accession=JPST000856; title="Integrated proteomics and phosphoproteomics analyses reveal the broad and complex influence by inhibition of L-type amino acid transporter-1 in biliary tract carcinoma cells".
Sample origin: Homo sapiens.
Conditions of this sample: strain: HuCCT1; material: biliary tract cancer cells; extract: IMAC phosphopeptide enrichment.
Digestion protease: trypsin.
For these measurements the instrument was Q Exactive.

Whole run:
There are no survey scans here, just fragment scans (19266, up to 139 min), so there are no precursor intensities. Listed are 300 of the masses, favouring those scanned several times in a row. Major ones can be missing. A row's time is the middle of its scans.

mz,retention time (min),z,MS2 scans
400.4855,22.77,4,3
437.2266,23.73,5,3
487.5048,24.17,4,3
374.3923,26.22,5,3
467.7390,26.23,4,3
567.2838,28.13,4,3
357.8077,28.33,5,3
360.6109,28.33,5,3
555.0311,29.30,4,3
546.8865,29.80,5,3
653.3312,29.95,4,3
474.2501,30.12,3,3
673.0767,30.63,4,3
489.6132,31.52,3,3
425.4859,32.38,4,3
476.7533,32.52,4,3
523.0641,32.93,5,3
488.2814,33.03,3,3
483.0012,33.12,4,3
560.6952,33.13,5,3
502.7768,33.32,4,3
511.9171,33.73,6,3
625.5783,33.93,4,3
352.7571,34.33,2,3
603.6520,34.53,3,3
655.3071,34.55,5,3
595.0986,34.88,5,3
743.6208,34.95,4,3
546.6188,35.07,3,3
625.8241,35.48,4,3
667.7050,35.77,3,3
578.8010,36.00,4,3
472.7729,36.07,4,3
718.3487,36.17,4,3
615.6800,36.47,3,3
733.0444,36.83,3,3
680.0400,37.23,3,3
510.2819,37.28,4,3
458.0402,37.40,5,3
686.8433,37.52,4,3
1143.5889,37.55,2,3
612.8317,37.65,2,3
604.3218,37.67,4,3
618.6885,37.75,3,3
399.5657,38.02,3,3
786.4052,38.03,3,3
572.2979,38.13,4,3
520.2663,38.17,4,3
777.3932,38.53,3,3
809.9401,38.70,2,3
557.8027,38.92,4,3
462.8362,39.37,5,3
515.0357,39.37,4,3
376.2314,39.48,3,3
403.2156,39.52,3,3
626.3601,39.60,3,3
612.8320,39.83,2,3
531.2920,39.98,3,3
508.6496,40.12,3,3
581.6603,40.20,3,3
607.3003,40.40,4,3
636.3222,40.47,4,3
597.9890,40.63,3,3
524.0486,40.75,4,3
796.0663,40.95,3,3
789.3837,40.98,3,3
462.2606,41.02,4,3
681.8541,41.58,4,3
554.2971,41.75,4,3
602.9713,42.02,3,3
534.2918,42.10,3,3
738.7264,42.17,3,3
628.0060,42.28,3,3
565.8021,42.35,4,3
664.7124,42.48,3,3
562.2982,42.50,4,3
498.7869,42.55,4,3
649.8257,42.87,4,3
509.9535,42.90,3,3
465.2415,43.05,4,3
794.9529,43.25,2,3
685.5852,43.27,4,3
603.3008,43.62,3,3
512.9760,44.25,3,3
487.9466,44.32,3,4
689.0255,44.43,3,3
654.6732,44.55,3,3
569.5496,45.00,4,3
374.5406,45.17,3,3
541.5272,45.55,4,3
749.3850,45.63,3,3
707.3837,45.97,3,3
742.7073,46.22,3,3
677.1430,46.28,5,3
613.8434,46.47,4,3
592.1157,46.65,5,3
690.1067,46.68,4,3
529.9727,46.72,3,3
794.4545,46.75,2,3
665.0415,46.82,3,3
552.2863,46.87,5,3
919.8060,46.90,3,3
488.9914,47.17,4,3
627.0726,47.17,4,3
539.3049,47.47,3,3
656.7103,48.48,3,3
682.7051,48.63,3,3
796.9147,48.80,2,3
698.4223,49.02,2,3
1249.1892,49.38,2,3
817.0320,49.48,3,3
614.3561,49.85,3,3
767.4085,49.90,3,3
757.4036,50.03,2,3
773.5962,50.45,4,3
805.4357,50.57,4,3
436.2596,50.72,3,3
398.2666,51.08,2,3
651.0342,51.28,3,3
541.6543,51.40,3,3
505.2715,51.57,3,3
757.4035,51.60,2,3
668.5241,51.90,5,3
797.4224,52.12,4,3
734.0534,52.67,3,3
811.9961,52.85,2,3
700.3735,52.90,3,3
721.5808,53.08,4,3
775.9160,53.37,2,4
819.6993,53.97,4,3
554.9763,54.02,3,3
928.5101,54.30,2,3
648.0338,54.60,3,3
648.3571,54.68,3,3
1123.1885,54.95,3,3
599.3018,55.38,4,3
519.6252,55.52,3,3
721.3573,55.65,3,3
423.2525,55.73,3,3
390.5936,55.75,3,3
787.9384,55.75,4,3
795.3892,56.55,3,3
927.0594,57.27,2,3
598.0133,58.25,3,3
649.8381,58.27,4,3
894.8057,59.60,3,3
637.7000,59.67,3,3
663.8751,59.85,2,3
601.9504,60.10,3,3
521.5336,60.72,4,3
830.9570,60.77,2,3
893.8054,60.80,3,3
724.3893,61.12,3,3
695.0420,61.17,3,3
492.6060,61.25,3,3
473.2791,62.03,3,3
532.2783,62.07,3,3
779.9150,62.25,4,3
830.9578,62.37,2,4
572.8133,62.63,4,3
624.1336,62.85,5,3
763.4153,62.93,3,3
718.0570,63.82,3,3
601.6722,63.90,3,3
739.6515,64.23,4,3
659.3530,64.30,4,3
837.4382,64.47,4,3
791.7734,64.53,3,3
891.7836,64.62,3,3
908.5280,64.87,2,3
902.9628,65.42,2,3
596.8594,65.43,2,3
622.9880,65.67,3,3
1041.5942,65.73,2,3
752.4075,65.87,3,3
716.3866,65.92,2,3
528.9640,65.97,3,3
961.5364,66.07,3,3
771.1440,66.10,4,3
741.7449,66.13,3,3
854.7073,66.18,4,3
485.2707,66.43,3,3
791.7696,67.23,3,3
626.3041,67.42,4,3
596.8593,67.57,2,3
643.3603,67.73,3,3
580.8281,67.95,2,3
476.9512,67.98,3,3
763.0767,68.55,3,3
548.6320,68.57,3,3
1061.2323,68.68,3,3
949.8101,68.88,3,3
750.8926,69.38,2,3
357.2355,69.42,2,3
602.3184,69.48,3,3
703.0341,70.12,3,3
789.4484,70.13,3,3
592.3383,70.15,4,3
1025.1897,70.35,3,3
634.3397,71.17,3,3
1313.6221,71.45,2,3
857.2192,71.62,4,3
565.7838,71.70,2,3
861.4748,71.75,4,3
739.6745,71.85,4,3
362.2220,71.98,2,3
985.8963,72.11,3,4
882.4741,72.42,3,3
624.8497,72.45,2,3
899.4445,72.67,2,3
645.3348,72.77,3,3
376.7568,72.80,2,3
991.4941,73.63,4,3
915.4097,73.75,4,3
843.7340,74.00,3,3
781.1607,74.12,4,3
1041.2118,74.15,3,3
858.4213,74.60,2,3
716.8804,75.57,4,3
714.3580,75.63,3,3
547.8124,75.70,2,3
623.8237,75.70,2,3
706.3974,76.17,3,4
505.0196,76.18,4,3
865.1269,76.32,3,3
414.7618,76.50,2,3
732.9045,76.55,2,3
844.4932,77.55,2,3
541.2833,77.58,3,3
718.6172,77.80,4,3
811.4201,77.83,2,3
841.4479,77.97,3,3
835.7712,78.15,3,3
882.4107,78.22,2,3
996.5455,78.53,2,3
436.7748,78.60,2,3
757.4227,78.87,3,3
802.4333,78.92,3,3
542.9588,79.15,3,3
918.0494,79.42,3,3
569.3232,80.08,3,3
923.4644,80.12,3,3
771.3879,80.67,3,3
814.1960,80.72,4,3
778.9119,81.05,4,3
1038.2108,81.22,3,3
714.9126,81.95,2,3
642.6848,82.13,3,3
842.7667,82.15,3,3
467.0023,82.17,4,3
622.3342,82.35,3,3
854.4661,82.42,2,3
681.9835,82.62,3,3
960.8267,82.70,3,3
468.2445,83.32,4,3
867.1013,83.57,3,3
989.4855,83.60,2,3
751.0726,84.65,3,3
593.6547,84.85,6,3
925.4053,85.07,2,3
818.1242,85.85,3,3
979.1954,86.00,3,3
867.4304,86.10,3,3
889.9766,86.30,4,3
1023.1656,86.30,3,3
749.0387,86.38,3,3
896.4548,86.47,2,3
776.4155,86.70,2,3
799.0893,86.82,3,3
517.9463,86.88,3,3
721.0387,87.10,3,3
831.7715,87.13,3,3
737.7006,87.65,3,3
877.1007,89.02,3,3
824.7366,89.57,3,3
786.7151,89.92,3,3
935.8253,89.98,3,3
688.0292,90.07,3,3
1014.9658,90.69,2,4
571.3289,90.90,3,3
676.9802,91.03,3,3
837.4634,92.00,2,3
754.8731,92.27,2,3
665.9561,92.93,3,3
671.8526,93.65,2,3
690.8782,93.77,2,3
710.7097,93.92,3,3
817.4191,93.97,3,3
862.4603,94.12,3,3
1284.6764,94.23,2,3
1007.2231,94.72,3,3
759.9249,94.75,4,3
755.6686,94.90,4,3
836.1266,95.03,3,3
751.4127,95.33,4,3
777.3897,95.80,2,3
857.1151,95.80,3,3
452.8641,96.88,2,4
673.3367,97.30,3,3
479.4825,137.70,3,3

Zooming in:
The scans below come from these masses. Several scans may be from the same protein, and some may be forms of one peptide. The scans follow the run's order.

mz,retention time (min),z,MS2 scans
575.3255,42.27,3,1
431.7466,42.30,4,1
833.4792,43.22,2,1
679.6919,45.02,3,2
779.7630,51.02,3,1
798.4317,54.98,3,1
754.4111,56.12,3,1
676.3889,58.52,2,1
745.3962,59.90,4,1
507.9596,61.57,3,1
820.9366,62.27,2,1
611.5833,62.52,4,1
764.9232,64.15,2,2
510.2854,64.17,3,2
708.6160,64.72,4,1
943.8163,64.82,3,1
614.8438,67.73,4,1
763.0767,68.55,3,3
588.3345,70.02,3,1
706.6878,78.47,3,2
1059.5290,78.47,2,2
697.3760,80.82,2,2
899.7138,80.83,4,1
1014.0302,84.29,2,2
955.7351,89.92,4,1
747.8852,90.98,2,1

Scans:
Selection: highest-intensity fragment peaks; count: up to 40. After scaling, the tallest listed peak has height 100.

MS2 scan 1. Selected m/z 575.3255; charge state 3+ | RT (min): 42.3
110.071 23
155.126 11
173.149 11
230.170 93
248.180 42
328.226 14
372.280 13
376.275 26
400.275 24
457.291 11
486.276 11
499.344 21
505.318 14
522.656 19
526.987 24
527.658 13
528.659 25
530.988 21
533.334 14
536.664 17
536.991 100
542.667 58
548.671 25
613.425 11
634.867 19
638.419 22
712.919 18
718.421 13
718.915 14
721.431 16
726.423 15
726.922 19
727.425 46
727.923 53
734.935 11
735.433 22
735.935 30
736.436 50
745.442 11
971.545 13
Proposed peptide: [+229.1629]-GLVRPGSS[+79.9663]REK[+229.1629] [60%]; else [+229.1629]-GLVRPGS[+79.9663]SREK[+229.1629] [35%]
Too few site-determining ions to place the modification firmly.
Source protein: YLP motif-containing protein 1 (YLPM1, P49750)
Ions assigned (top candidate): {"230.170": "intact tag", "542.667": "precursor-H3PO4+++", "376.275": "y1", "400.275": "b2", "638.419": "b4-NH3", "499.344": "b3", "328.226": "b4++", "505.318": "y2", "971.545": "y7-H3PO4", "372.280": "a2", "486.276": "y7-H3PO4++"}

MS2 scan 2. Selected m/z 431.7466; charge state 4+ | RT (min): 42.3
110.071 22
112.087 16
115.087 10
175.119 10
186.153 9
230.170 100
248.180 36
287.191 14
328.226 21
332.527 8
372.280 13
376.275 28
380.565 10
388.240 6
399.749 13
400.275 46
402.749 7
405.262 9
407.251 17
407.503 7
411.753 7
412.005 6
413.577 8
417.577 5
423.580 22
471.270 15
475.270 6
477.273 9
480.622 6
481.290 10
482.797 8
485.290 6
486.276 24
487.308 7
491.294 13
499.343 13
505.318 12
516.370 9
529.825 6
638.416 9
Proposed peptide: [+229.1629]-GLVRPGSS[+79.9663]REK[+229.1629] [55%]; else [+229.1629]-GLVRPGS[+79.9663]SREK[+229.1629] [45%]
Too few site-determining ions to place the modification firmly.
Source protein: YLP motif-containing protein 1 (YLPM1, P49750)
Ions assigned (top candidate): {"230.170": "intact tag", "400.275": "b2", "376.275": "y1", "486.276": "y7-H3PO4++", "328.226": "b4++", "407.251": "precursor-H3PO4++++", "112.087": "imm(R-NH3)", "287.191": "b1", "499.343": "b3", "372.280": "a2", "505.318": "y2", "638.416": "b4-NH3", "405.262": "b6++", "407.503": "precursor-H3PO4++++ iso1", "487.308": "y2-H2O"}

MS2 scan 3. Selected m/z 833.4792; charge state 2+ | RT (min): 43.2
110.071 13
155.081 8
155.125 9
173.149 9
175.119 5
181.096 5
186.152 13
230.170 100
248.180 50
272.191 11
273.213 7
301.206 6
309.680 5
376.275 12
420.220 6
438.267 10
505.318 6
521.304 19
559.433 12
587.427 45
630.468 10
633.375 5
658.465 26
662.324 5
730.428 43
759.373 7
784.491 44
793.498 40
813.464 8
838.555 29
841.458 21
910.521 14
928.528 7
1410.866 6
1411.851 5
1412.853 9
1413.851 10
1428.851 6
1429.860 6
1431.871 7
Proposed peptide: [+229.1629]-K[+229.1629]APT[+79.9663]PQEK[+229.1629] [99%]
Source protein: General transcription factor IIF subunit 1 (GTF2F1, P35269)
Ions assigned: {"230.170": "intact tag", "587.427": "b1", "784.491": "precursor-H3PO4++", "730.428": "y4", "838.555": "b4-H3PO4", "658.465": "b2", "910.521": "y6-H3PO4", "559.433": "a1", "376.275": "y1", "630.468": "a2", "813.464": "y5-H3PO4", "505.318": "y2", "633.375": "y3"}

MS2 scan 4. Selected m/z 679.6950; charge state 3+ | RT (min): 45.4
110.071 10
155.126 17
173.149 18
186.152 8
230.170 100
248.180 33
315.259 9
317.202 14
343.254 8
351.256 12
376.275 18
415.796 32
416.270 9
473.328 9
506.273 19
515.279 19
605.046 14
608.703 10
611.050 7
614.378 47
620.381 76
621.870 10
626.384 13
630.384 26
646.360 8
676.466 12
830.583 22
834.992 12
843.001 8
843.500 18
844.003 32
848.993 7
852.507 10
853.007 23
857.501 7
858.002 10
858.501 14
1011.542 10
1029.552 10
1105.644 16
Proposed peptide: [+229.1629]-ISSERS[+79.9663]GT[+79.9663]PK[+229.1629]K[+229.1629] [75%]; else [+229.1629]-ISS[+79.9663]ERSGT[+79.9663]PK[+229.1629]K[+229.1629] [5%]; else another sequence or form [20%]
Too few site-determining ions to place the modification firmly.
Source protein: Ankycorbin (RAI14, Q9P0K7), if the peptide is right
Ions assigned (top candidate): {"230.170": "intact tag", "415.796": "y3++", "830.583": "y3", "376.275": "y1", "315.259": "a1", "646.360": "b4", "343.254": "b1"}

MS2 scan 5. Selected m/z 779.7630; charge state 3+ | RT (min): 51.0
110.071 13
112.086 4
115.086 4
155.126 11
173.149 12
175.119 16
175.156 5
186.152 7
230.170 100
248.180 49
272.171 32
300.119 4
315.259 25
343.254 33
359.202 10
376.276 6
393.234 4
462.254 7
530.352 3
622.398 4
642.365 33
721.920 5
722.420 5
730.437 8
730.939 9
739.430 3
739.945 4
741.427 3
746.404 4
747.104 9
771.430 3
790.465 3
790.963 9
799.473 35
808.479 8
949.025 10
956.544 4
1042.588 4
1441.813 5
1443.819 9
Proposed peptide: [+229.1629]-LPSDPQESTK[+229.1629]K[+229.1629]S[+79.9663]PR [60%]; else [+229.1629]-LPSDPQES[+79.9663]TK[+229.1629]K[+229.1629]SPR [20%]; else [+229.1629]-LPSDPQEST[+79.9663]K[+229.1629]K[+229.1629]SPR [15%]
Too few site-determining ions to place the modification firmly.
Source protein: BCL-6 corepressor-like protein 1 (BCORL1, Q5H9F3)
Ions assigned (top candidate): {"230.170": "intact tag", "799.473": "y10-H3PO4++", "343.254": "b1", "642.365": "b4", "272.171": "y2", "315.259": "a1", "175.119": "y1", "949.025": "y13-H3PO4++", "747.104": "precursor-H3PO4+++", "112.086": "imm(R-NH3)", "300.119": "int(PSD)", "622.398": "y7-H3PO4++", "771.430": "b10++"}

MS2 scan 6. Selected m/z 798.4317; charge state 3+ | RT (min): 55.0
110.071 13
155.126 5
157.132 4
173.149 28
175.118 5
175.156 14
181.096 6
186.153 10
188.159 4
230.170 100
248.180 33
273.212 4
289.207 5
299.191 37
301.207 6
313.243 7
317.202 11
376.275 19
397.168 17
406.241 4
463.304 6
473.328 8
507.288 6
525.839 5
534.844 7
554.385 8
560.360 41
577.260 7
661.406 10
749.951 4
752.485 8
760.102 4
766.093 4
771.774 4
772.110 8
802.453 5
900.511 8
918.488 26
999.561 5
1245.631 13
Proposed peptide: [+229.1629]-S[+79.9663]PTPVK[+229.1629]PTEPC[+57.0215]TPSK[+229.1629] [95%]
Source protein: BCL-6 corepressor-like protein 1 (BCORL1, Q5H9F3)
Ions assigned: {"230.170": "intact tag", "560.360": "y3", "918.488": "y6", "376.275": "y1", "397.168": "b1", "1245.631": "y9", "661.406": "y4", "752.485": "int(PTPVK[+229.1629])", "554.385": "int(PVK[+229.1629])", "577.260": "b3-H2O", "463.304": "y2", "525.839": "b6-H3PO4++"}

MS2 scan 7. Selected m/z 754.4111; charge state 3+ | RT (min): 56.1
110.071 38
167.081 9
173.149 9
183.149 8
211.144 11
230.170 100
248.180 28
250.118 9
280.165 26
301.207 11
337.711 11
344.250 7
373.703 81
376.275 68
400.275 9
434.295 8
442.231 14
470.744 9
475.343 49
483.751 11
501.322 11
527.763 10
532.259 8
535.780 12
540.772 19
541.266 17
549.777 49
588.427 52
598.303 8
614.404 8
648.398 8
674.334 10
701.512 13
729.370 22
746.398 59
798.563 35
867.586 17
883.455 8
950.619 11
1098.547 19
Proposed peptide: [+229.1629]-RTGSDHTNPTS[+79.9663]PLLVK[+229.1629] [95%]
Source protein: RalBP1-associated Eps domain-containing protein 1 (REPS1, Q96D71)
Ions assigned: {"230.170": "intact tag", "373.703": "b5++", "376.275": "y1", "746.398": "b5", "588.427": "y3", "549.777": "b8++", "475.343": "y2", "110.071": "imm(H)", "798.563": "y5", "729.370": "b5-NH3", "540.772": "b8-H2O++", "1098.547": "b8", "867.586": "y6-H3PO4", "541.266": "b8-NH3++", "442.231": "b6++", "701.512": "y4", "211.144": "int(PL)", "483.751": "b7-H2O++", "434.295": "y6-H3PO4++", "598.303": "b9++", "183.149": "int(PL-CO)", "883.455": "b6"}

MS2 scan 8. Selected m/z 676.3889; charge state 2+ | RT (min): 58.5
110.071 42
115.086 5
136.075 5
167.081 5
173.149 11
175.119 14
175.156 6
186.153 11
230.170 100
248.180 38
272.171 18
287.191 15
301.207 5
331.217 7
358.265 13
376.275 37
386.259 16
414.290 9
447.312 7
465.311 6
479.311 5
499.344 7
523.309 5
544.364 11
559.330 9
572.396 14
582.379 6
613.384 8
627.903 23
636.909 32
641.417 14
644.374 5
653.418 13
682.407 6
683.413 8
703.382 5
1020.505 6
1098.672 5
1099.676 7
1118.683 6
Proposed peptide: [+229.1629]-GVLNS[+79.9663]PVK[+229.1629] [99%]
Source protein: Protein transport protein Sec24C (SEC24C, P53992)
Ions assigned: {"230.170": "intact tag", "376.275": "y1", "386.259": "b2", "287.191": "b1", "572.396": "y3", "641.417": "y4-H3PO4", "358.265": "a2", "613.384": "b4", "499.344": "b3", "682.407": "b5-H3PO4"}

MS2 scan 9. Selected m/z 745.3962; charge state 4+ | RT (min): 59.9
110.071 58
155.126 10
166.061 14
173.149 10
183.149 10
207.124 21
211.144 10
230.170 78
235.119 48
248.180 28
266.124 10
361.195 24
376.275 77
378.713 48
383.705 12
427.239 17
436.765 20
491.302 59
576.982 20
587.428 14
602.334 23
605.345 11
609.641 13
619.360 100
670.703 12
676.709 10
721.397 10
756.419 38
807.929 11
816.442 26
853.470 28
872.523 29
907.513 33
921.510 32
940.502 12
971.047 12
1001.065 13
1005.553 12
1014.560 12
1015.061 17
Proposed peptide: [+229.1629]-K[+229.1629]SES[+79.9663]PFRETEPLVSPHQDK[+229.1629] [85%]; else [+229.1629]-K[+229.1629]S[+79.9663]ESPFRETEPLVSPHQDK[+229.1629] [15%]
Too few site-determining ions to place the modification firmly.
Source protein: Histone-lysine N-methyltransferase SETD2 (SETD2, Q9BYW2)
Ions assigned (top candidate): {"619.360": "y3", "230.170": "intact tag", "376.275": "y1", "491.302": "y2", "110.071": "imm(H)", "378.713": "y4++", "235.119": "int(PH)", "756.419": "y4", "921.510": "b12-H3PO4++", "872.523": "b4-H3PO4", "853.470": "y5", "816.442": "b10-H3PO4++", "602.334": "y3-NH3", "207.124": "int(PH-CO)", "436.765": "b4-H3PO4++", "1015.061": "b14-H3PO4++ iso1", "427.239": "y5++", "587.428": "b1", "609.641": "b11+++", "1014.560": "b14-H3PO4++", "971.047": "b13-H3PO4++", "940.502": "y6", "266.124": "int(HQ)", "183.149": "int(PL-CO)", "211.144": "int(PL)"}

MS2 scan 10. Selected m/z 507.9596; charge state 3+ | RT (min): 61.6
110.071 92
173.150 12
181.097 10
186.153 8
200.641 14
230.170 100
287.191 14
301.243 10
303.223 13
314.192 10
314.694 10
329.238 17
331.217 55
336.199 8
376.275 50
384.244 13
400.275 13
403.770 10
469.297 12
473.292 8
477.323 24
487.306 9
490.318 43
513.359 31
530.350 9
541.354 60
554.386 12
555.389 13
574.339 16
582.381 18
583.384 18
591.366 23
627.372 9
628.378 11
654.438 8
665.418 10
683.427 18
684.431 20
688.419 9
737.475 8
Proposed peptide: [+229.1629]-VASLT[+79.9663]LHNK[+229.1629] at M+1 [80%]; else [+229.1629]-VAS[+79.9663]LTLHNK[+229.1629] at M+1 [20%]
Too few site-determining ions to place the modification firmly.
Source protein: Ankycorbin (RAI14, Q9P0K7)
Ions assigned (top candidate): {"230.170": "intact tag", "110.071": "imm(H)", "376.275": "y1", "490.318": "y2", "684.431": "b5-H3PO4 iso1", "583.384": "b4-H2O iso1", "582.381": "b4-H2O", "683.427": "b5-H3PO4", "329.238": "b1", "400.275": "b2", "469.297": "b3-H2O", "628.378": "y3 iso1", "301.243": "a1", "314.694": "y3++ iso1", "314.192": "y3++", "627.372": "y3", "487.306": "b3", "473.292": "y2-NH3"}

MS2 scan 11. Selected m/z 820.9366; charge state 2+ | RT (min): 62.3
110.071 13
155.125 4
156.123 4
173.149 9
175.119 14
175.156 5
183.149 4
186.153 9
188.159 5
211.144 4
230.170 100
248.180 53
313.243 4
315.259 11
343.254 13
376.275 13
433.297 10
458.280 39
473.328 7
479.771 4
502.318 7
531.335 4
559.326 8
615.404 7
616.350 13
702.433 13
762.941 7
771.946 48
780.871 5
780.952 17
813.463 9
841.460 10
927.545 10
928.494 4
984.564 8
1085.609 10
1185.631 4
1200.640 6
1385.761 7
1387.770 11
Proposed peptide: [+229.1629]-LDTGPQSLS[+79.9663]GK[+229.1629] [99%]
Source protein: General transcription factor IIF subunit 1 (GTF2F1, P35269)
Ions assigned: {"230.170": "intact tag", "771.946": "precursor-H3PO4++", "458.280": "b2", "376.275": "y1", "616.350": "b4", "343.254": "b1", "702.433": "y5-H3PO4", "315.259": "a1", "1085.609": "y9-H3PO4", "927.545": "y7-H3PO4", "841.460": "b6", "433.297": "y2", "813.463": "a6", "559.326": "b3", "984.564": "y8-H3PO4", "502.318": "y3-H3PO4", "615.404": "y4-H3PO4", "1200.640": "y10-H3PO4", "531.335": "a3", "928.494": "b7"}

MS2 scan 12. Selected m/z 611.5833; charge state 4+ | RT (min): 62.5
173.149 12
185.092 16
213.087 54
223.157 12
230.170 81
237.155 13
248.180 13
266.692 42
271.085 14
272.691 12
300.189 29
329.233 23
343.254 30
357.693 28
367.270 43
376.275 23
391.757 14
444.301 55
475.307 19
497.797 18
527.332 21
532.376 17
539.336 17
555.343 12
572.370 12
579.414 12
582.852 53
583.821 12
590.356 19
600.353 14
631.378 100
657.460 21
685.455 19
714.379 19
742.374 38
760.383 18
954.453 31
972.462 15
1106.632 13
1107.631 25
Proposed peptide: [+229.1629]-RSVLPPDGN[+0.9840]GS[+79.9663]PVLPDK[+229.1629]R [85%]; else another sequence or form [15%]
Source protein: ADP-ribosylation factor-like protein 6-interacting protein 6 (ARL6IP6, Q8N6S5)
Ions assigned: {"230.170": "intact tag", "266.692": "y2++", "527.332": "y7++", "657.460": "a4", "590.356": "y9-H3PO4++", "685.455": "b4", "497.797": "b7++", "532.376": "y2", "391.757": "b5++", "237.155": "b2++", "572.370": "b3", "583.821": "b9++", "555.343": "b3-NH3"}

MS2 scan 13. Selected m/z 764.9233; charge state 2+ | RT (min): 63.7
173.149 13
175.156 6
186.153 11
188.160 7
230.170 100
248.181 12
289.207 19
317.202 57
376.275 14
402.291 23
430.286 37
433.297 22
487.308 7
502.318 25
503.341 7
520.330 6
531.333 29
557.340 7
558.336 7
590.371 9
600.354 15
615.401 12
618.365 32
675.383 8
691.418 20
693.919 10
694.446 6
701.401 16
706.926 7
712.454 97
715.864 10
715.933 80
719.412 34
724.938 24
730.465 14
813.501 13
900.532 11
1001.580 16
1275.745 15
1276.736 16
Proposed peptide: [+229.1629]-SITSTPLS[+79.9663]GK[+229.1629] [95%]
Source protein: Ankycorbin (RAI14, Q9P0K7)
Ions assigned: {"230.170": "intact tag", "712.454": "y5-H3PO4", "715.933": "precursor-H3PO4++", "317.202": "b1", "430.286": "b2", "719.412": "b5", "618.365": "b4", "531.333": "b3", "502.318": "y3-H3PO4", "402.291": "a2", "433.297": "y2", "691.418": "a5", "289.207": "a1", "701.401": "b5-H2O", "1001.580": "y8-H3PO4", "600.354": "b4-H2O", "376.275": "y1", "813.501": "y6-H3PO4", "615.401": "y4-H3PO4", "900.532": "y7-H3PO4", "590.371": "a4", "503.341": "a3"}

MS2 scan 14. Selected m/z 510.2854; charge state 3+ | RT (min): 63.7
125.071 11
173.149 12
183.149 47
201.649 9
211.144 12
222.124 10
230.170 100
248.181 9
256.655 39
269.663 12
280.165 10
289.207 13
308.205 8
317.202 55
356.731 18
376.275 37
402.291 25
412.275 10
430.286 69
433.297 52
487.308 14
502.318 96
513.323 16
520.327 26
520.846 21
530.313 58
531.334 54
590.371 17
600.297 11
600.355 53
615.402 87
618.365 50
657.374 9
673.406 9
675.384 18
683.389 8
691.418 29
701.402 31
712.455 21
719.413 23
Same neutral mass as scan 13, in a different charge state and at about the same time. Shared peaks include that scan's b1, b2, b3, b4, b5, y1 and y2.
Proposed peptide: [+229.1629]-SITSTPLS[+79.9663]GK[+229.1629] [99%]
Source protein: Ankycorbin (RAI14, Q9P0K7)
Ions assigned: {"230.170": "intact tag", "502.318": "y3-H3PO4", "615.402": "y4-H3PO4", "430.286": "b2", "317.202": "b1", "531.334": "b3", "600.355": "b4-H2O", "433.297": "y2", "618.365": "b4", "183.149": "int(PL-CO)", "376.275": "y1", "701.402": "b5-H2O", "691.418": "a5", "402.291": "a2", "719.413": "b5", "712.455": "y5-H3PO4", "356.731": "y5-H3PO4++", "590.371": "a4", "513.323": "b3-H2O", "289.207": "a1", "211.144": "int(PL)", "600.297": "y3", "412.275": "b2-H2O", "308.205": "y4-H3PO4++"}

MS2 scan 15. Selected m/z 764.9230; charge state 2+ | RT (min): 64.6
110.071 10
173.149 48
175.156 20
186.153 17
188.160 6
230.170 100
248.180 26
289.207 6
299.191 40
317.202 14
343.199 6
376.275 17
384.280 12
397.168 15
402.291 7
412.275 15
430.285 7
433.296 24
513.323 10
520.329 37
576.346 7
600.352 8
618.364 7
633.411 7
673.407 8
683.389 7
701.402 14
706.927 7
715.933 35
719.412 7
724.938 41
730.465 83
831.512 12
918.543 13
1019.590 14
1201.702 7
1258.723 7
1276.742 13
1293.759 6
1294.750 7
Proposed peptide: [+229.1629]-S[+79.9663]ITSTPLSGK[+229.1629] [98%]
Source protein: Ankycorbin (RAI14, Q9P0K7)
Ions assigned: {"230.170": "intact tag", "730.465": "y5", "520.329": "y3", "715.933": "precursor-H3PO4++", "433.296": "y2", "376.275": "y1", "397.168": "b1", "412.275": "b2-H3PO4", "701.402": "b5-H3PO4", "1019.590": "y8", "918.543": "y7", "831.512": "y6", "513.323": "b3-H3PO4", "600.352": "b4-H3PO4", "633.411": "y4"}

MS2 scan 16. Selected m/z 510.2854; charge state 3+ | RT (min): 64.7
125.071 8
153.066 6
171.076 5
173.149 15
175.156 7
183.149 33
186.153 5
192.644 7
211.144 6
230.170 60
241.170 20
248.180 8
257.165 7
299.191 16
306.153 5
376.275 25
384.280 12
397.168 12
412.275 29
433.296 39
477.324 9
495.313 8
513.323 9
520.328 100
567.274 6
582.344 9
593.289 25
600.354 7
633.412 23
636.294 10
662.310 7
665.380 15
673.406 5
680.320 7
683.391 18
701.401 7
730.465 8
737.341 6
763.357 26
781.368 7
Same neutral mass as scan 15, at another charge and at about the same time. The peaks in common include scan 15's b1, y1, y2, y3, y4 and y5.
Proposed peptide: [+229.1629]-S[+79.9663]ITSTPLSGK[+229.1629] [99%]
Source protein: Ankycorbin (RAI14, Q9P0K7)
Ions assigned: {"520.328": "y3", "230.170": "intact tag", "433.296": "y2", "183.149": "int(PL-CO)", "412.275": "b2-H3PO4", "593.289": "b3-H2O", "376.275": "y1", "633.412": "y4", "397.168": "b1", "513.323": "b3-H3PO4", "730.465": "y5", "781.368": "b5-H2O", "680.320": "b4-H2O", "701.401": "b5-H3PO4", "600.354": "b4-H3PO4", "211.144": "int(PL)"}

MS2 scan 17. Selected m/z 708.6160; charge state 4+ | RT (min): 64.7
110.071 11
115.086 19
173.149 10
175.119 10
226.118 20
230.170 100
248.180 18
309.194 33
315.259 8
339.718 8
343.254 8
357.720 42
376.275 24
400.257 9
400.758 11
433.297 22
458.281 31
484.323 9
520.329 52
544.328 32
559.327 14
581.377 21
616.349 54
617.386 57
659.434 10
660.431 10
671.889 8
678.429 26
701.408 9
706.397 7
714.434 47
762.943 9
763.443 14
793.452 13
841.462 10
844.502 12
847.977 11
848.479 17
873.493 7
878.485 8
Proposed peptide: [+229.1629]-LDTGPQS[+79.9663]LSGK[+229.1629]ST[+79.9663]PQPPSGK[+229.1629] at M+2 [40%]; else [+229.1629]-LDTGPQSLS[+79.9663]GK[+229.1629]ST[+79.9663]PQPPSGK[+229.1629] at M+2 [35%]; else [+229.1629]-LDTGPQS[+79.9663]LSGK[+229.1629]S[+79.9663]TPQPPSGK[+229.1629] at M+2 [10%]; else [+229.1629]-LDTGPQSLS[+79.9663]GK[+229.1629]S[+79.9663]TPQPPSGK[+229.1629] at M+2 [5%]
Too few site-determining ions to place the modification firmly.
Source protein: General transcription factor IIF subunit 1 (GTF2F1, P35269)
Ions assigned (top candidate): {"230.170": "intact tag", "617.386": "y4", "616.349": "b4", "520.329": "y3", "714.434": "y5", "357.720": "y5++", "309.194": "y4++", "458.281": "b2", "376.275": "y1", "433.297": "y2", "226.118": "int(PQ)", "763.443": "b11-H3PO4++ iso1", "559.327": "b3", "841.462": "b6", "762.943": "b11-H3PO4++", "343.254": "b1", "315.259": "a1"}

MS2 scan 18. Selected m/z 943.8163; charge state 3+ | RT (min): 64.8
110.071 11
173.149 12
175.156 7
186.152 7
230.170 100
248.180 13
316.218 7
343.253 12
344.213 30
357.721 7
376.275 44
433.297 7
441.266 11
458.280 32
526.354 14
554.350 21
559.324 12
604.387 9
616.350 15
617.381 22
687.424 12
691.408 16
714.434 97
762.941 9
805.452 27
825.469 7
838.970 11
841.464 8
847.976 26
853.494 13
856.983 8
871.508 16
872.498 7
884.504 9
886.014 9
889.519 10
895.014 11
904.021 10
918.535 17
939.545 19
Relative to scan 11, this peptide measures about 1188.57 Da heavier. Recurring here: scan 11's b1, b2, b3, b4, b6, y1 and y2.
Proposed peptide: [+229.1629]-LDTGPQS[+79.9663]LSGK[+229.1629]ST[+79.9663]PQPPSGK[+229.1629] [55%]; else [+229.1629]-LDTGPQSLS[+79.9663]GK[+229.1629]ST[+79.9663]PQPPSGK[+229.1629] [20%]; else [+229.1629]-LDTGPQS[+79.9663]LSGK[+229.1629]S[+79.9663]TPQPPSGK[+229.1629] [10%]
Too few site-determining ions to place the modification firmly.
Source protein: General transcription factor IIF subunit 1 (GTF2F1, P35269)
Ions assigned (top candidate): {"230.170": "intact tag", "714.434": "y5", "376.275": "y1", "458.280": "b2", "617.381": "y4", "939.545": "y7", "616.350": "b4", "559.324": "b3", "343.253": "b1", "762.941": "b11-H3PO4++", "841.464": "b6", "433.297": "y2", "357.721": "y5++", "825.469": "y6-NH3"}

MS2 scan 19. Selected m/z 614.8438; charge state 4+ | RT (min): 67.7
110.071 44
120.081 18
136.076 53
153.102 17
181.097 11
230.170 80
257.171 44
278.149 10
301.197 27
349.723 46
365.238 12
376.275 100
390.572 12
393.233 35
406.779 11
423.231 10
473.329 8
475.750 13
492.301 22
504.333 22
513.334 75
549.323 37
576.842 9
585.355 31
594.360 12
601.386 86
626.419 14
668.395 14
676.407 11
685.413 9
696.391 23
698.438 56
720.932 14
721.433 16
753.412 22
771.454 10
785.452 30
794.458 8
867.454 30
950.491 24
Proposed peptide: [+229.1629]-RK[+229.1629]S[+79.9663]LEDVTAEYIHK[+229.1629] [90%]; else [+229.1629]-RK[+229.1629]SLEDVT[+79.9663]AEYIHK[+229.1629] [10%]
Too few site-determining ions to place the modification firmly.
Source protein: Ankycorbin (RAI14, Q9P0K7)
Ions assigned (top candidate): {"376.275": "y1", "230.170": "intact tag", "513.334": "y2", "136.076": "imm(Y)", "110.071": "imm(H)", "257.171": "y2++", "585.355": "b6-H3PO4++", "785.452": "b10-H3PO4++", "721.433": "b9-H3PO4++ iso1", "720.932": "b9-H3PO4++", "626.419": "y3", "406.779": "b3-H3PO4++", "423.231": "b6+++", "685.413": "b8-H3PO4++"}

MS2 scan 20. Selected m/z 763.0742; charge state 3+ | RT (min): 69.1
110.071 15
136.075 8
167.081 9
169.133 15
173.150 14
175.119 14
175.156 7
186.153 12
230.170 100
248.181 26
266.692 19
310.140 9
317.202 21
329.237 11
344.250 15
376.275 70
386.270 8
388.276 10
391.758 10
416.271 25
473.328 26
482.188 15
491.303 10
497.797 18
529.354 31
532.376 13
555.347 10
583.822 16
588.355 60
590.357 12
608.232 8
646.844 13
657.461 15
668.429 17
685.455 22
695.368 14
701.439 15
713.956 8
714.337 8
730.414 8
Relative to scan 12, the neutral mass is about 156.10 Da lighter. Shared peaks include that scan's b4, b5++, b7++ and b9++. Shifted by that mass: that scan's y2 to 376.275 (y1 here).
Proposed peptide: [+229.1629]-RSVLPPDGN[+0.9840]GS[+79.9663]PVLPDK[+229.1629] [90%]
Source protein: ADP-ribosylation factor-like protein 6-interacting protein 6 (ARL6IP6, Q8N6S5)
Ions assigned: {"230.170": "intact tag", "376.275": "y1", "588.355": "y3", "685.455": "b4", "497.797": "b7++", "668.429": "b4-NH3", "583.822": "b9++", "482.188": "int(PPDGN[+0.9840])", "701.439": "y4", "657.461": "a4", "695.368": "b12-H3PO4++", "646.844": "b11-H3PO4++", "491.303": "y2", "391.758": "b5++", "555.347": "b3-NH3", "310.140": "int(PPD)", "730.414": "precursor-H3PO4+++", "386.270": "b1"}

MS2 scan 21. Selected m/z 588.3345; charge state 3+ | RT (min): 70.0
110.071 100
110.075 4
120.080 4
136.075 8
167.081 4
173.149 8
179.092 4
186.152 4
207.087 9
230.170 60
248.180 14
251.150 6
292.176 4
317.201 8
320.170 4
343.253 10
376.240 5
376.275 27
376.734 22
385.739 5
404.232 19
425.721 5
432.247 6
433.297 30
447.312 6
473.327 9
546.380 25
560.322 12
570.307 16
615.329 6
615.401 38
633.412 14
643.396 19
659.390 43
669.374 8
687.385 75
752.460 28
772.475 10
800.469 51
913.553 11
Proposed peptide: [+229.1629]-SSPSVLIHS[+79.9663]LGK[+229.1629] [99%]
Source protein: Ankycorbin (RAI14, Q9P0K7)
Ions assigned: {"110.071": "imm(H)", "687.385": "b5", "230.170": "intact tag", "800.469": "b6", "659.390": "a5", "615.401": "y4-H3PO4", "433.297": "y2", "752.460": "y5-H3PO4", "376.275": "y1", "546.380": "y3", "376.734": "y5-H3PO4++", "404.232": "b2", "570.307": "b4-H2O", "560.322": "b9-H3PO4++", "913.553": "b7", "772.475": "a6", "669.374": "b5-H2O", "317.201": "b1", "251.150": "int(IH)", "425.721": "y5++", "376.240": "a2"}

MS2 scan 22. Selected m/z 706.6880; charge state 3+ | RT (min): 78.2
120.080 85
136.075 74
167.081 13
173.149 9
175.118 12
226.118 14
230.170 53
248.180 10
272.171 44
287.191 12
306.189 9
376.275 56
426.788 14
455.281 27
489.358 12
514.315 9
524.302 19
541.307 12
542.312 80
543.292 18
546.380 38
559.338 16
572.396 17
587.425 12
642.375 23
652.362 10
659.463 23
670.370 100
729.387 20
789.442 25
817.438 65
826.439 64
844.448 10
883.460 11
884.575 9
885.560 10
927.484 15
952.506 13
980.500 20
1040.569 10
Proposed peptide: [+229.1629]-GPASQFYITPSTSLS[+79.9663]PR [85%]; else [+229.1629]-GPASQFYITPSTS[+79.9663]LSPR [10%]
Too few site-determining ions to place the modification firmly.
Source protein: YLP motif-containing protein 1 (YLPM1, P49750)
Ions assigned (top candidate): {"670.370": "b5", "120.080": "imm(F)", "542.312": "b4", "136.075": "imm(Y)", "817.438": "b6", "826.439": "y8-H3PO4", "230.170": "intact tag", "272.171": "y2", "455.281": "b3", "789.442": "a6", "642.375": "a5", "980.500": "b7", "729.387": "y7-H3PO4", "524.302": "b4-H2O", "927.484": "y9-H3PO4", "952.506": "a7", "287.191": "b1", "541.307": "y5-H3PO4", "175.118": "y1", "1040.569": "y10-H3PO4", "652.362": "b5-H2O", "514.315": "a4"}

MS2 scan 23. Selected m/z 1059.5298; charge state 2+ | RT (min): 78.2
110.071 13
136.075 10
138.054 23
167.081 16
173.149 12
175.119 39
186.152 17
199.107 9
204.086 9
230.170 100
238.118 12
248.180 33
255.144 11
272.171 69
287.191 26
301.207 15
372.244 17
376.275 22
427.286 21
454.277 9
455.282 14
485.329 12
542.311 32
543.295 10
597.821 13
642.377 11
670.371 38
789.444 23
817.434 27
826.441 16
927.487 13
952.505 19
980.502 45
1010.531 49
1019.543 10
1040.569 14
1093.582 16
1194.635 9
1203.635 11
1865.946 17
Same neutral mass as scan 22, at another charge and at about the same time. The peaks in common include that scan's b1, b3, b4, b5, b6, b7, y1 and y2.
Proposed peptide: [+229.1629]-GPASQFYITPSTSLS[+79.9663]PR [95%]
Source protein: YLP motif-containing protein 1 (YLPM1, P49750)
Ions assigned: {"230.170": "intact tag", "272.171": "y2", "1010.531": "precursor-H3PO4++", "980.502": "b7", "175.119": "y1", "670.371": "b5", "542.311": "b4", "817.434": "b6", "287.191": "b1", "789.444": "a6", "427.286": "a3", "952.505": "a7", "1093.582": "b8", "826.441": "y8-H3PO4", "1040.569": "y10-H3PO4", "455.282": "b3", "927.487": "y9-H3PO4", "642.377": "a5", "1203.635": "y11-H3PO4", "255.144": "y2-NH3", "136.075": "imm(Y)", "1194.635": "b9", "199.107": "int(TP)", "454.277": "y4-H3PO4"}

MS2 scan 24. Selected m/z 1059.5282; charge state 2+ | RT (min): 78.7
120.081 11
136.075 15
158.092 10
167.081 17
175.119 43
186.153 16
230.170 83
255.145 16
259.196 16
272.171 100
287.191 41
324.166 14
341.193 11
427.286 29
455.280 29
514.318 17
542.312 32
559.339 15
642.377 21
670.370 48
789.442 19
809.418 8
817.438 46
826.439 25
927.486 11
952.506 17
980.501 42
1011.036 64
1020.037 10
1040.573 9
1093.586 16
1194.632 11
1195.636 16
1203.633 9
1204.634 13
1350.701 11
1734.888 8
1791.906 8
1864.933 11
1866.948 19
The same neutral mass as scan 22, in a different charge state. Shared peaks include scan 22's b1, b3, b4, b5, b6, b7, y1 and y2.
Proposed peptide: [+229.1629]-GPASQFYITPSTSLS[+79.9663]PR [90%]
Source protein: YLP motif-containing protein 1 (YLPM1, P49750)
Ions assigned: {"272.171": "y2", "230.170": "intact tag", "670.370": "b5", "817.438": "b6", "175.119": "y1", "980.501": "b7", "287.191": "b1", "542.312": "b4", "455.280": "b3", "427.286": "a3", "826.439": "y8-H3PO4", "642.377": "a5", "789.442": "a6", "952.506": "a7", "514.318": "a4", "259.196": "a1", "255.145": "y2-NH3", "1093.586": "b8", "1195.636": "b9 iso1", "136.075": "imm(Y)", "1204.634": "y11-H3PO4 iso1", "120.081": "imm(F)", "1194.632": "b9", "1350.701": "y12-H3PO4", "341.193": "y3-H3PO4", "927.486": "y9-H3PO4", "158.092": "y1-NH3", "1040.573": "y10-H3PO4", "1203.633": "y11-H3PO4"}

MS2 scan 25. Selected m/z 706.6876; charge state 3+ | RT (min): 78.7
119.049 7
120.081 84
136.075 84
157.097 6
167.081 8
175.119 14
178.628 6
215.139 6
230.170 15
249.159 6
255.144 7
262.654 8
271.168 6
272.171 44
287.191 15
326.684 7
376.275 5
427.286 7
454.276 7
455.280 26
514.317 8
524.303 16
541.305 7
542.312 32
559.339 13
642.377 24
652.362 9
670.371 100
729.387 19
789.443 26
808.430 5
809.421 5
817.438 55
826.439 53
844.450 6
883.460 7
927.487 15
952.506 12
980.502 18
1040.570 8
Same neutral mass as scan 24, in a different charge state and at about the same time. Recurring here: scan 24's b1, b3, b4, b5, b6, b7, y1 and y2.
Proposed peptide: [+229.1629]-GPASQFYITPSTSLS[+79.9663]PR [95%]
Source protein: YLP motif-containing protein 1 (YLPM1, P49750)
Ions assigned: {"670.371": "b5", "120.081": "imm(F)", "136.075": "imm(Y)", "817.438": "b6", "826.439": "y8-H3PO4", "272.171": "y2", "542.312": "b4", "455.280": "b3", "789.443": "a6", "642.377": "a5", "729.387": "y7-H3PO4", "980.502": "b7", "524.303": "b4-H2O", "287.191": "b1", "230.170": "intact tag", "927.487": "y9-H3PO4", "175.119": "y1", "952.506": "a7", "652.362": "b5-H2O", "1040.570": "y10-H3PO4", "514.317": "a4", "427.286": "a3", "541.305": "y5-H3PO4", "454.276": "y4-H3PO4", "255.144": "y2-NH3", "215.139": "int(IT)"}

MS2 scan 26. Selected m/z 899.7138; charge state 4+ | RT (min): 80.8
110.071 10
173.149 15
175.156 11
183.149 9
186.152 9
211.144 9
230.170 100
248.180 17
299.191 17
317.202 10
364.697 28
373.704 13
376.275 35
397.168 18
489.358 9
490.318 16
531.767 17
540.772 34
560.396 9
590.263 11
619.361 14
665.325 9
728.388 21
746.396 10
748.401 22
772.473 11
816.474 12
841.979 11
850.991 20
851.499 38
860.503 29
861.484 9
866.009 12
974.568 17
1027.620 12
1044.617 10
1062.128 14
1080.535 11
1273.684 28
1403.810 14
Compared with scan 7, this peptide measures about 1334.61 Da heavier. The peaks in common include scan 7's b5, b5++ and y1.
Proposed peptide: [+229.1629]-RTGSDHT[+79.9663]NPTS[+79.9663]PLLVK[+229.1629]PSDLLEENK[+229.1629] [50%]; else [+229.1629]-RTGS[+79.9663]DHTNPTS[+79.9663]PLLVK[+229.1629]PSDLLEENK[+229.1629] [15%]; else [+229.1629]-RTGSDHT[+79.9663]NPT[+79.9663]SPLLVK[+229.1629]PSDLLEENK[+229.1629] [10%]; else [+229.1629]-RT[+79.9663]GSDHTNPTS[+79.9663]PLLVK[+229.1629]PSDLLEENK[+229.1629] [10%]; else another sequence or form [15%]
Too few site-determining ions to place the modification firmly.
Source protein: RalBP1-associated Eps domain-containing protein 1 (REPS1, Q96D71)
Ions assigned (top candidate): {"230.170": "intact tag", "376.275": "y1", "540.772": "b8-H3PO4++", "1273.684": "y9", "364.697": "b5-H2O++", "748.401": "y4", "728.388": "b5-H2O", "974.568": "y6", "490.318": "y2", "619.361": "y3", "373.704": "b5++", "1080.535": "b8-H3PO4", "110.071": "imm(H)", "746.396": "b5", "861.484": "y5"}

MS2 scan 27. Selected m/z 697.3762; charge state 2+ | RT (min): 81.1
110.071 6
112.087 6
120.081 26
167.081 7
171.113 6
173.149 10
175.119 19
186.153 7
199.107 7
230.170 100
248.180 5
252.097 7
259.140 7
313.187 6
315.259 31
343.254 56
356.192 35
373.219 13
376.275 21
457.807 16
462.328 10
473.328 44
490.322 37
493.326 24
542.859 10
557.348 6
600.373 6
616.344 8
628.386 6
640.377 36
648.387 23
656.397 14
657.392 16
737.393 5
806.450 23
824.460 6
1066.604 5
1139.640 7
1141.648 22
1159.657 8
Proposed peptide: [+229.1629]-LFPS[+79.9663]PGLPTR [99%]
Source protein: Patatin-like phospholipase domain-containing protein 6 (PNPLA6, Q8IY17)
Ions assigned: {"230.170": "intact tag", "343.254": "b1", "490.322": "b2", "640.377": "y6", "356.192": "y3-NH3", "315.259": "a1", "120.081": "imm(F)", "806.450": "y8-H3PO4", "648.387": "precursor-H3PO4++", "175.119": "y1", "656.397": "b4-H3PO4", "373.219": "y3", "462.328": "a2", "199.107": "int(PT)", "259.140": "y2-NH3", "171.113": "int(GL)", "112.087": "imm(R-NH3)"}

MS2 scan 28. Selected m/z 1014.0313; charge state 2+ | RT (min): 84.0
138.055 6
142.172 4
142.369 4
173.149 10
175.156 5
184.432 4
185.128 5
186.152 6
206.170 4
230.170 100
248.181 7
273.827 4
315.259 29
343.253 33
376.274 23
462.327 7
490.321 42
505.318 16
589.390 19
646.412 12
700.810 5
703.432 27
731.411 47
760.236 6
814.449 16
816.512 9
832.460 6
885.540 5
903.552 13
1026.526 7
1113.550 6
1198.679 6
Proposed peptide: [+229.1629]-IFVGGLSPDT[+79.9663]PEEK[+229.1629] [95%]
Source protein: Heterogeneous nuclear ribonucleoprotein D0 (HNRNPD, Q14103)
Ions assigned: {"230.170": "intact tag", "731.411": "y4", "490.321": "b2", "343.253": "b1", "315.259": "a1", "703.432": "b5", "376.274": "y1", "589.390": "b3", "505.318": "y2", "814.449": "y5-H3PO4", "903.552": "b7", "646.412": "b4", "816.512": "b6", "462.327": "a2", "1026.526": "y7-H3PO4", "1113.550": "y8-H3PO4", "885.540": "b7-H2O"}

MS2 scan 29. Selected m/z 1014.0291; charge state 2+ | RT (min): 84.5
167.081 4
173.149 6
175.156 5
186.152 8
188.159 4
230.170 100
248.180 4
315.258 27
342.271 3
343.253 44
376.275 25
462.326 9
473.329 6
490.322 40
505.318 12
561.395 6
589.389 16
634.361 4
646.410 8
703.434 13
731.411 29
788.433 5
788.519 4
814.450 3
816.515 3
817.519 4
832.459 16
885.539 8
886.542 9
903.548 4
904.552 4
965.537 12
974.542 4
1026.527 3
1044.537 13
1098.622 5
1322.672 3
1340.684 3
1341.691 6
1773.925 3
The same precursor as scan 28. A modification may sit on another residue here, which would move the fragments between the two sites. The peaks in common include that scan's b2, b3, b4, b5, b6, y1, y2 and y4.
Proposed peptide: [+229.1629]-IFVGGLS[+79.9663]PDTPEEK[+229.1629] [99%]
Source protein: Heterogeneous nuclear ribonucleoprotein D0 (HNRNPD, Q14103)
Ions assigned: {"230.170": "intact tag", "343.253": "b1", "490.322": "b2", "731.411": "y4", "315.258": "a1", "376.275": "y1", "832.459": "y5", "589.389": "b3", "703.434": "b5", "1044.537": "y7", "505.318": "y2", "462.326": "a2", "886.542": "b7-H3PO4 iso1", "646.410": "b4", "885.539": "b7-H3PO4", "561.395": "a3", "788.519": "a6", "634.361": "y3", "1026.527": "y7-H2O", "814.450": "y5-H2O", "816.515": "b6", "1340.684": "y11-H3PO4"}

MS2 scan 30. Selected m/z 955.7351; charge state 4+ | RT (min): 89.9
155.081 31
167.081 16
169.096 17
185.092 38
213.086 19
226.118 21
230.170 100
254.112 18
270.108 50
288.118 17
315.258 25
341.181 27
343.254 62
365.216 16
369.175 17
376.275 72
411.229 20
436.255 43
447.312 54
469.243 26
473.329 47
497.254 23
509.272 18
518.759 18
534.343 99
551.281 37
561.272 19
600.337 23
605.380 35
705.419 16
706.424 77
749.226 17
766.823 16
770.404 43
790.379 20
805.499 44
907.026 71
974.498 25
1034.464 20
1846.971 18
Proposed peptide: [+229.1629]-LPC[+57.0215]TS[+79.9663]PSGSTTTQPAPDGVPGPLADTSLVTASAK[+229.1629] [65%]; else [+229.1629]-LPC[+57.0215]T[+79.9663]SPSGSTTTQPAPDGVPGPLADTSLVTASAK[+229.1629] [20%]; else another sequence or form [15%]
Too few site-determining ions to place the modification firmly.
Source protein: BCL-6 corepressor-like protein 1 (BCORL1, Q5H9F3)
Ions assigned (top candidate): {"230.170": "intact tag", "534.343": "y3", "706.424": "y5", "376.275": "y1", "343.254": "b1", "447.312": "y2", "270.108": "int(PDG)", "805.499": "y6", "436.255": "int(PGPLA)", "770.404": "b5-H3PO4", "185.092": "int(PS)", "551.281": "int(PGPLAD)", "605.380": "y4", "155.081": "int(PG)", "315.258": "a1", "600.337": "b3", "226.118": "int(QP)", "1034.464": "b7-H2O", "213.086": "int(PD)", "369.175": "int(PDGV)", "169.096": "int(PA)", "288.118": "int(ADT)", "365.216": "int(PGPL)", "167.081": "int(PS-H2O)"}

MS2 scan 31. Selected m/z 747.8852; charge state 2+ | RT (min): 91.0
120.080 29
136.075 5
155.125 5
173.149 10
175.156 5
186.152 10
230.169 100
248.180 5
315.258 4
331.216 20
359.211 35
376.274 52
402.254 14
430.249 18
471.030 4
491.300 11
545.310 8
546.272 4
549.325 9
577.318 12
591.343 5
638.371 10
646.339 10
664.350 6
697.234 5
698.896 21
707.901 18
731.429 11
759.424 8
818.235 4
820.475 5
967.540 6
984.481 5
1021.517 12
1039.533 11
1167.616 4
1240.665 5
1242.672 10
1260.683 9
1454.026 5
Proposed peptide: [+229.1629]-EAFS[+79.9663]LFDK[+229.1629] [99%]
Source protein: Calmodulin-1 (CALM1, P0DP23) (or a close relative)
Ions assigned: {"230.169": "intact tag", "376.274": "y1", "359.211": "b1", "120.080": "imm(F)", "698.896": "precursor-H3PO4++", "331.216": "a1", "430.249": "b2", "402.254": "a2", "1021.517": "b7-H3PO4", "577.318": "b3", "491.300": "y2", "646.339": "b4-H3PO4", "638.371": "y3", "549.325": "a3", "759.424": "b5-H3PO4", "967.540": "y6-H3PO4", "820.475": "y5-H3PO4"}

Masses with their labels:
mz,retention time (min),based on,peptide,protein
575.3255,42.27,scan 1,[+229.1629]-GLVRPGSS[+79.9663]REK[+229.1629] (site uncertain),YLPM1
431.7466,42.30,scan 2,[+229.1629]-GLVRPGSS[+79.9663]REK[+229.1629] (site uncertain),YLPM1
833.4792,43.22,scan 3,[+229.1629]-K[+229.1629]APT[+79.9663]PQEK[+229.1629],GTF2F1
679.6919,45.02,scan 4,[+229.1629]-ISSERS[+79.9663]GT[+79.9663]PK[+229.1629]K[+229.1629] (uncertain),"RAI14, if the peptide is right"
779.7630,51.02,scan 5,[+229.1629]-LPSDPQESTK[+229.1629]K[+229.1629]S[+79.9663]PR (site uncertain),BCORL1
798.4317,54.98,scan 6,[+229.1629]-S[+79.9663]PTPVK[+229.1629]PTEPC[+57.0215]TPSK[+229.1629],BCORL1
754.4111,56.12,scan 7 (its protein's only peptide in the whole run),[+229.1629]-RTGSDHTNPTS[+79.9663]PLLVK[+229.1629],REPS1 (rests on one peptide)
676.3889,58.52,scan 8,[+229.1629]-GVLNS[+79.9663]PVK[+229.1629],SEC24C
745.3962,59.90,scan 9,[+229.1629]-K[+229.1629]SES[+79.9663]PFRETEPLVSPHQDK[+229.1629] (site uncertain),SETD2
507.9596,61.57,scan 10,[+229.1629]-VASLT[+79.9663]LHNK[+229.1629] at M+1 (site uncertain),RAI14
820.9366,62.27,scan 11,[+229.1629]-LDTGPQSLS[+79.9663]GK[+229.1629],GTF2F1
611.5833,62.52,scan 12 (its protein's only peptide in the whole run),[+229.1629]-RSVLPPDGN[+0.9840]GS[+79.9663]PVLPDK[+229.1629]R,ARL6IP6 (rests on one peptide)
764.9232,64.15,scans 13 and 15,[+229.1629]-S[+79.9663]ITSTPLSGK[+229.1629],RAI14
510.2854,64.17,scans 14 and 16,[+229.1629]-SITSTPLS[+79.9663]GK[+229.1629],RAI14
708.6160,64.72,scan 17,[+229.1629]-LDTGPQS[+79.9663]LSGK[+229.1629]ST[+79.9663]PQPPSGK[+229.1629] at M+2 (site uncertain),GTF2F1
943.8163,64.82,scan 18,[+229.1629]-LDTGPQS[+79.9663]LSGK[+229.1629]ST[+79.9663]PQPPSGK[+229.1629] (site uncertain),GTF2F1
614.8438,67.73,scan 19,[+229.1629]-RK[+229.1629]S[+79.9663]LEDVTAEYIHK[+229.1629] (site uncertain),RAI14
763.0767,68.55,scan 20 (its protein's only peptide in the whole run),[+229.1629]-RSVLPPDGN[+0.9840]GS[+79.9663]PVLPDK[+229.1629],ARL6IP6 (rests on one peptide)
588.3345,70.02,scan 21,[+229.1629]-SSPSVLIHS[+79.9663]LGK[+229.1629],RAI14
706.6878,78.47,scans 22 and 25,[+229.1629]-GPASQFYITPSTSLS[+79.9663]PR,YLPM1
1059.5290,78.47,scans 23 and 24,[+229.1629]-GPASQFYITPSTSLS[+79.9663]PR,YLPM1
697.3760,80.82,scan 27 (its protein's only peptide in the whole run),[+229.1629]-LFPS[+79.9663]PGLPTR,PNPLA6 (rests on one peptide)
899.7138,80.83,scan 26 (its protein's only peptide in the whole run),[+229.1629]-RTGSDHT[+79.9663]NPTS[+79.9663]PLLVK[+229.1629]PSDLLEENK[+229.1629] (site uncertain),REPS1 (rests on one peptide)
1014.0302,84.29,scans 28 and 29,[+229.1629]-IFVGGLS[+79.9663]PDTPEEK[+229.1629],HNRNPD
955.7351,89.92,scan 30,[+229.1629]-LPC[+57.0215]TS[+79.9663]PSGSTTTQPAPDGVPGPLADTSLVTASAK[+229.1629] (site uncertain),BCORL1
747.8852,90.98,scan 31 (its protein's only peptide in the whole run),[+229.1629]-EAFS[+79.9663]LFDK[+229.1629],CALM1 (or a close relative) (rests on one peptide)

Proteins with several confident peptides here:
- Scans 1, 2, 22, 23, 24 and 25: 2 peptides of YLP motif-containing protein 1 (YLPM1, P49750). These scans cover residues 815-831 and 1082-1092 of its 2146 residues.
- Scans 3, 11, 17 and 18: 3 peptides of General transcription factor IIF subunit 1 (GTF2F1, P35269). These scans cover residues 328-335 and 425-444 of its 517 residues.
- Scans 5, 6 and 30: 3 peptides of BCL-6 corepressor-like protein 1 (BCORL1, Q5H9F3). These scans cover residues 526-559, 1151-1164 and 1450-1464 of its 1785 residues.
- Scans 7 and 26: 2 peptides of RalBP1-associated Eps domain-containing protein 1 (REPS1, Q96D71). These scans cover residues 472-496 of its 796 residues.
- Scans 10, 13, 14, 15, 16, 19 and 21: 4 peptides of Ankycorbin (RAI14, Q9P0K7). These scans cover residues 293-302, 356-364, 411-422 and 665-678 of its 980 residues. Scan 4 may belong here too.
- Scans 12 and 20: 2 peptides of ADP-ribosylation factor-like protein 6-interacting protein 6 (ARL6IP6, Q8N6S5). These scans cover residues 70-87 of its 226 residues.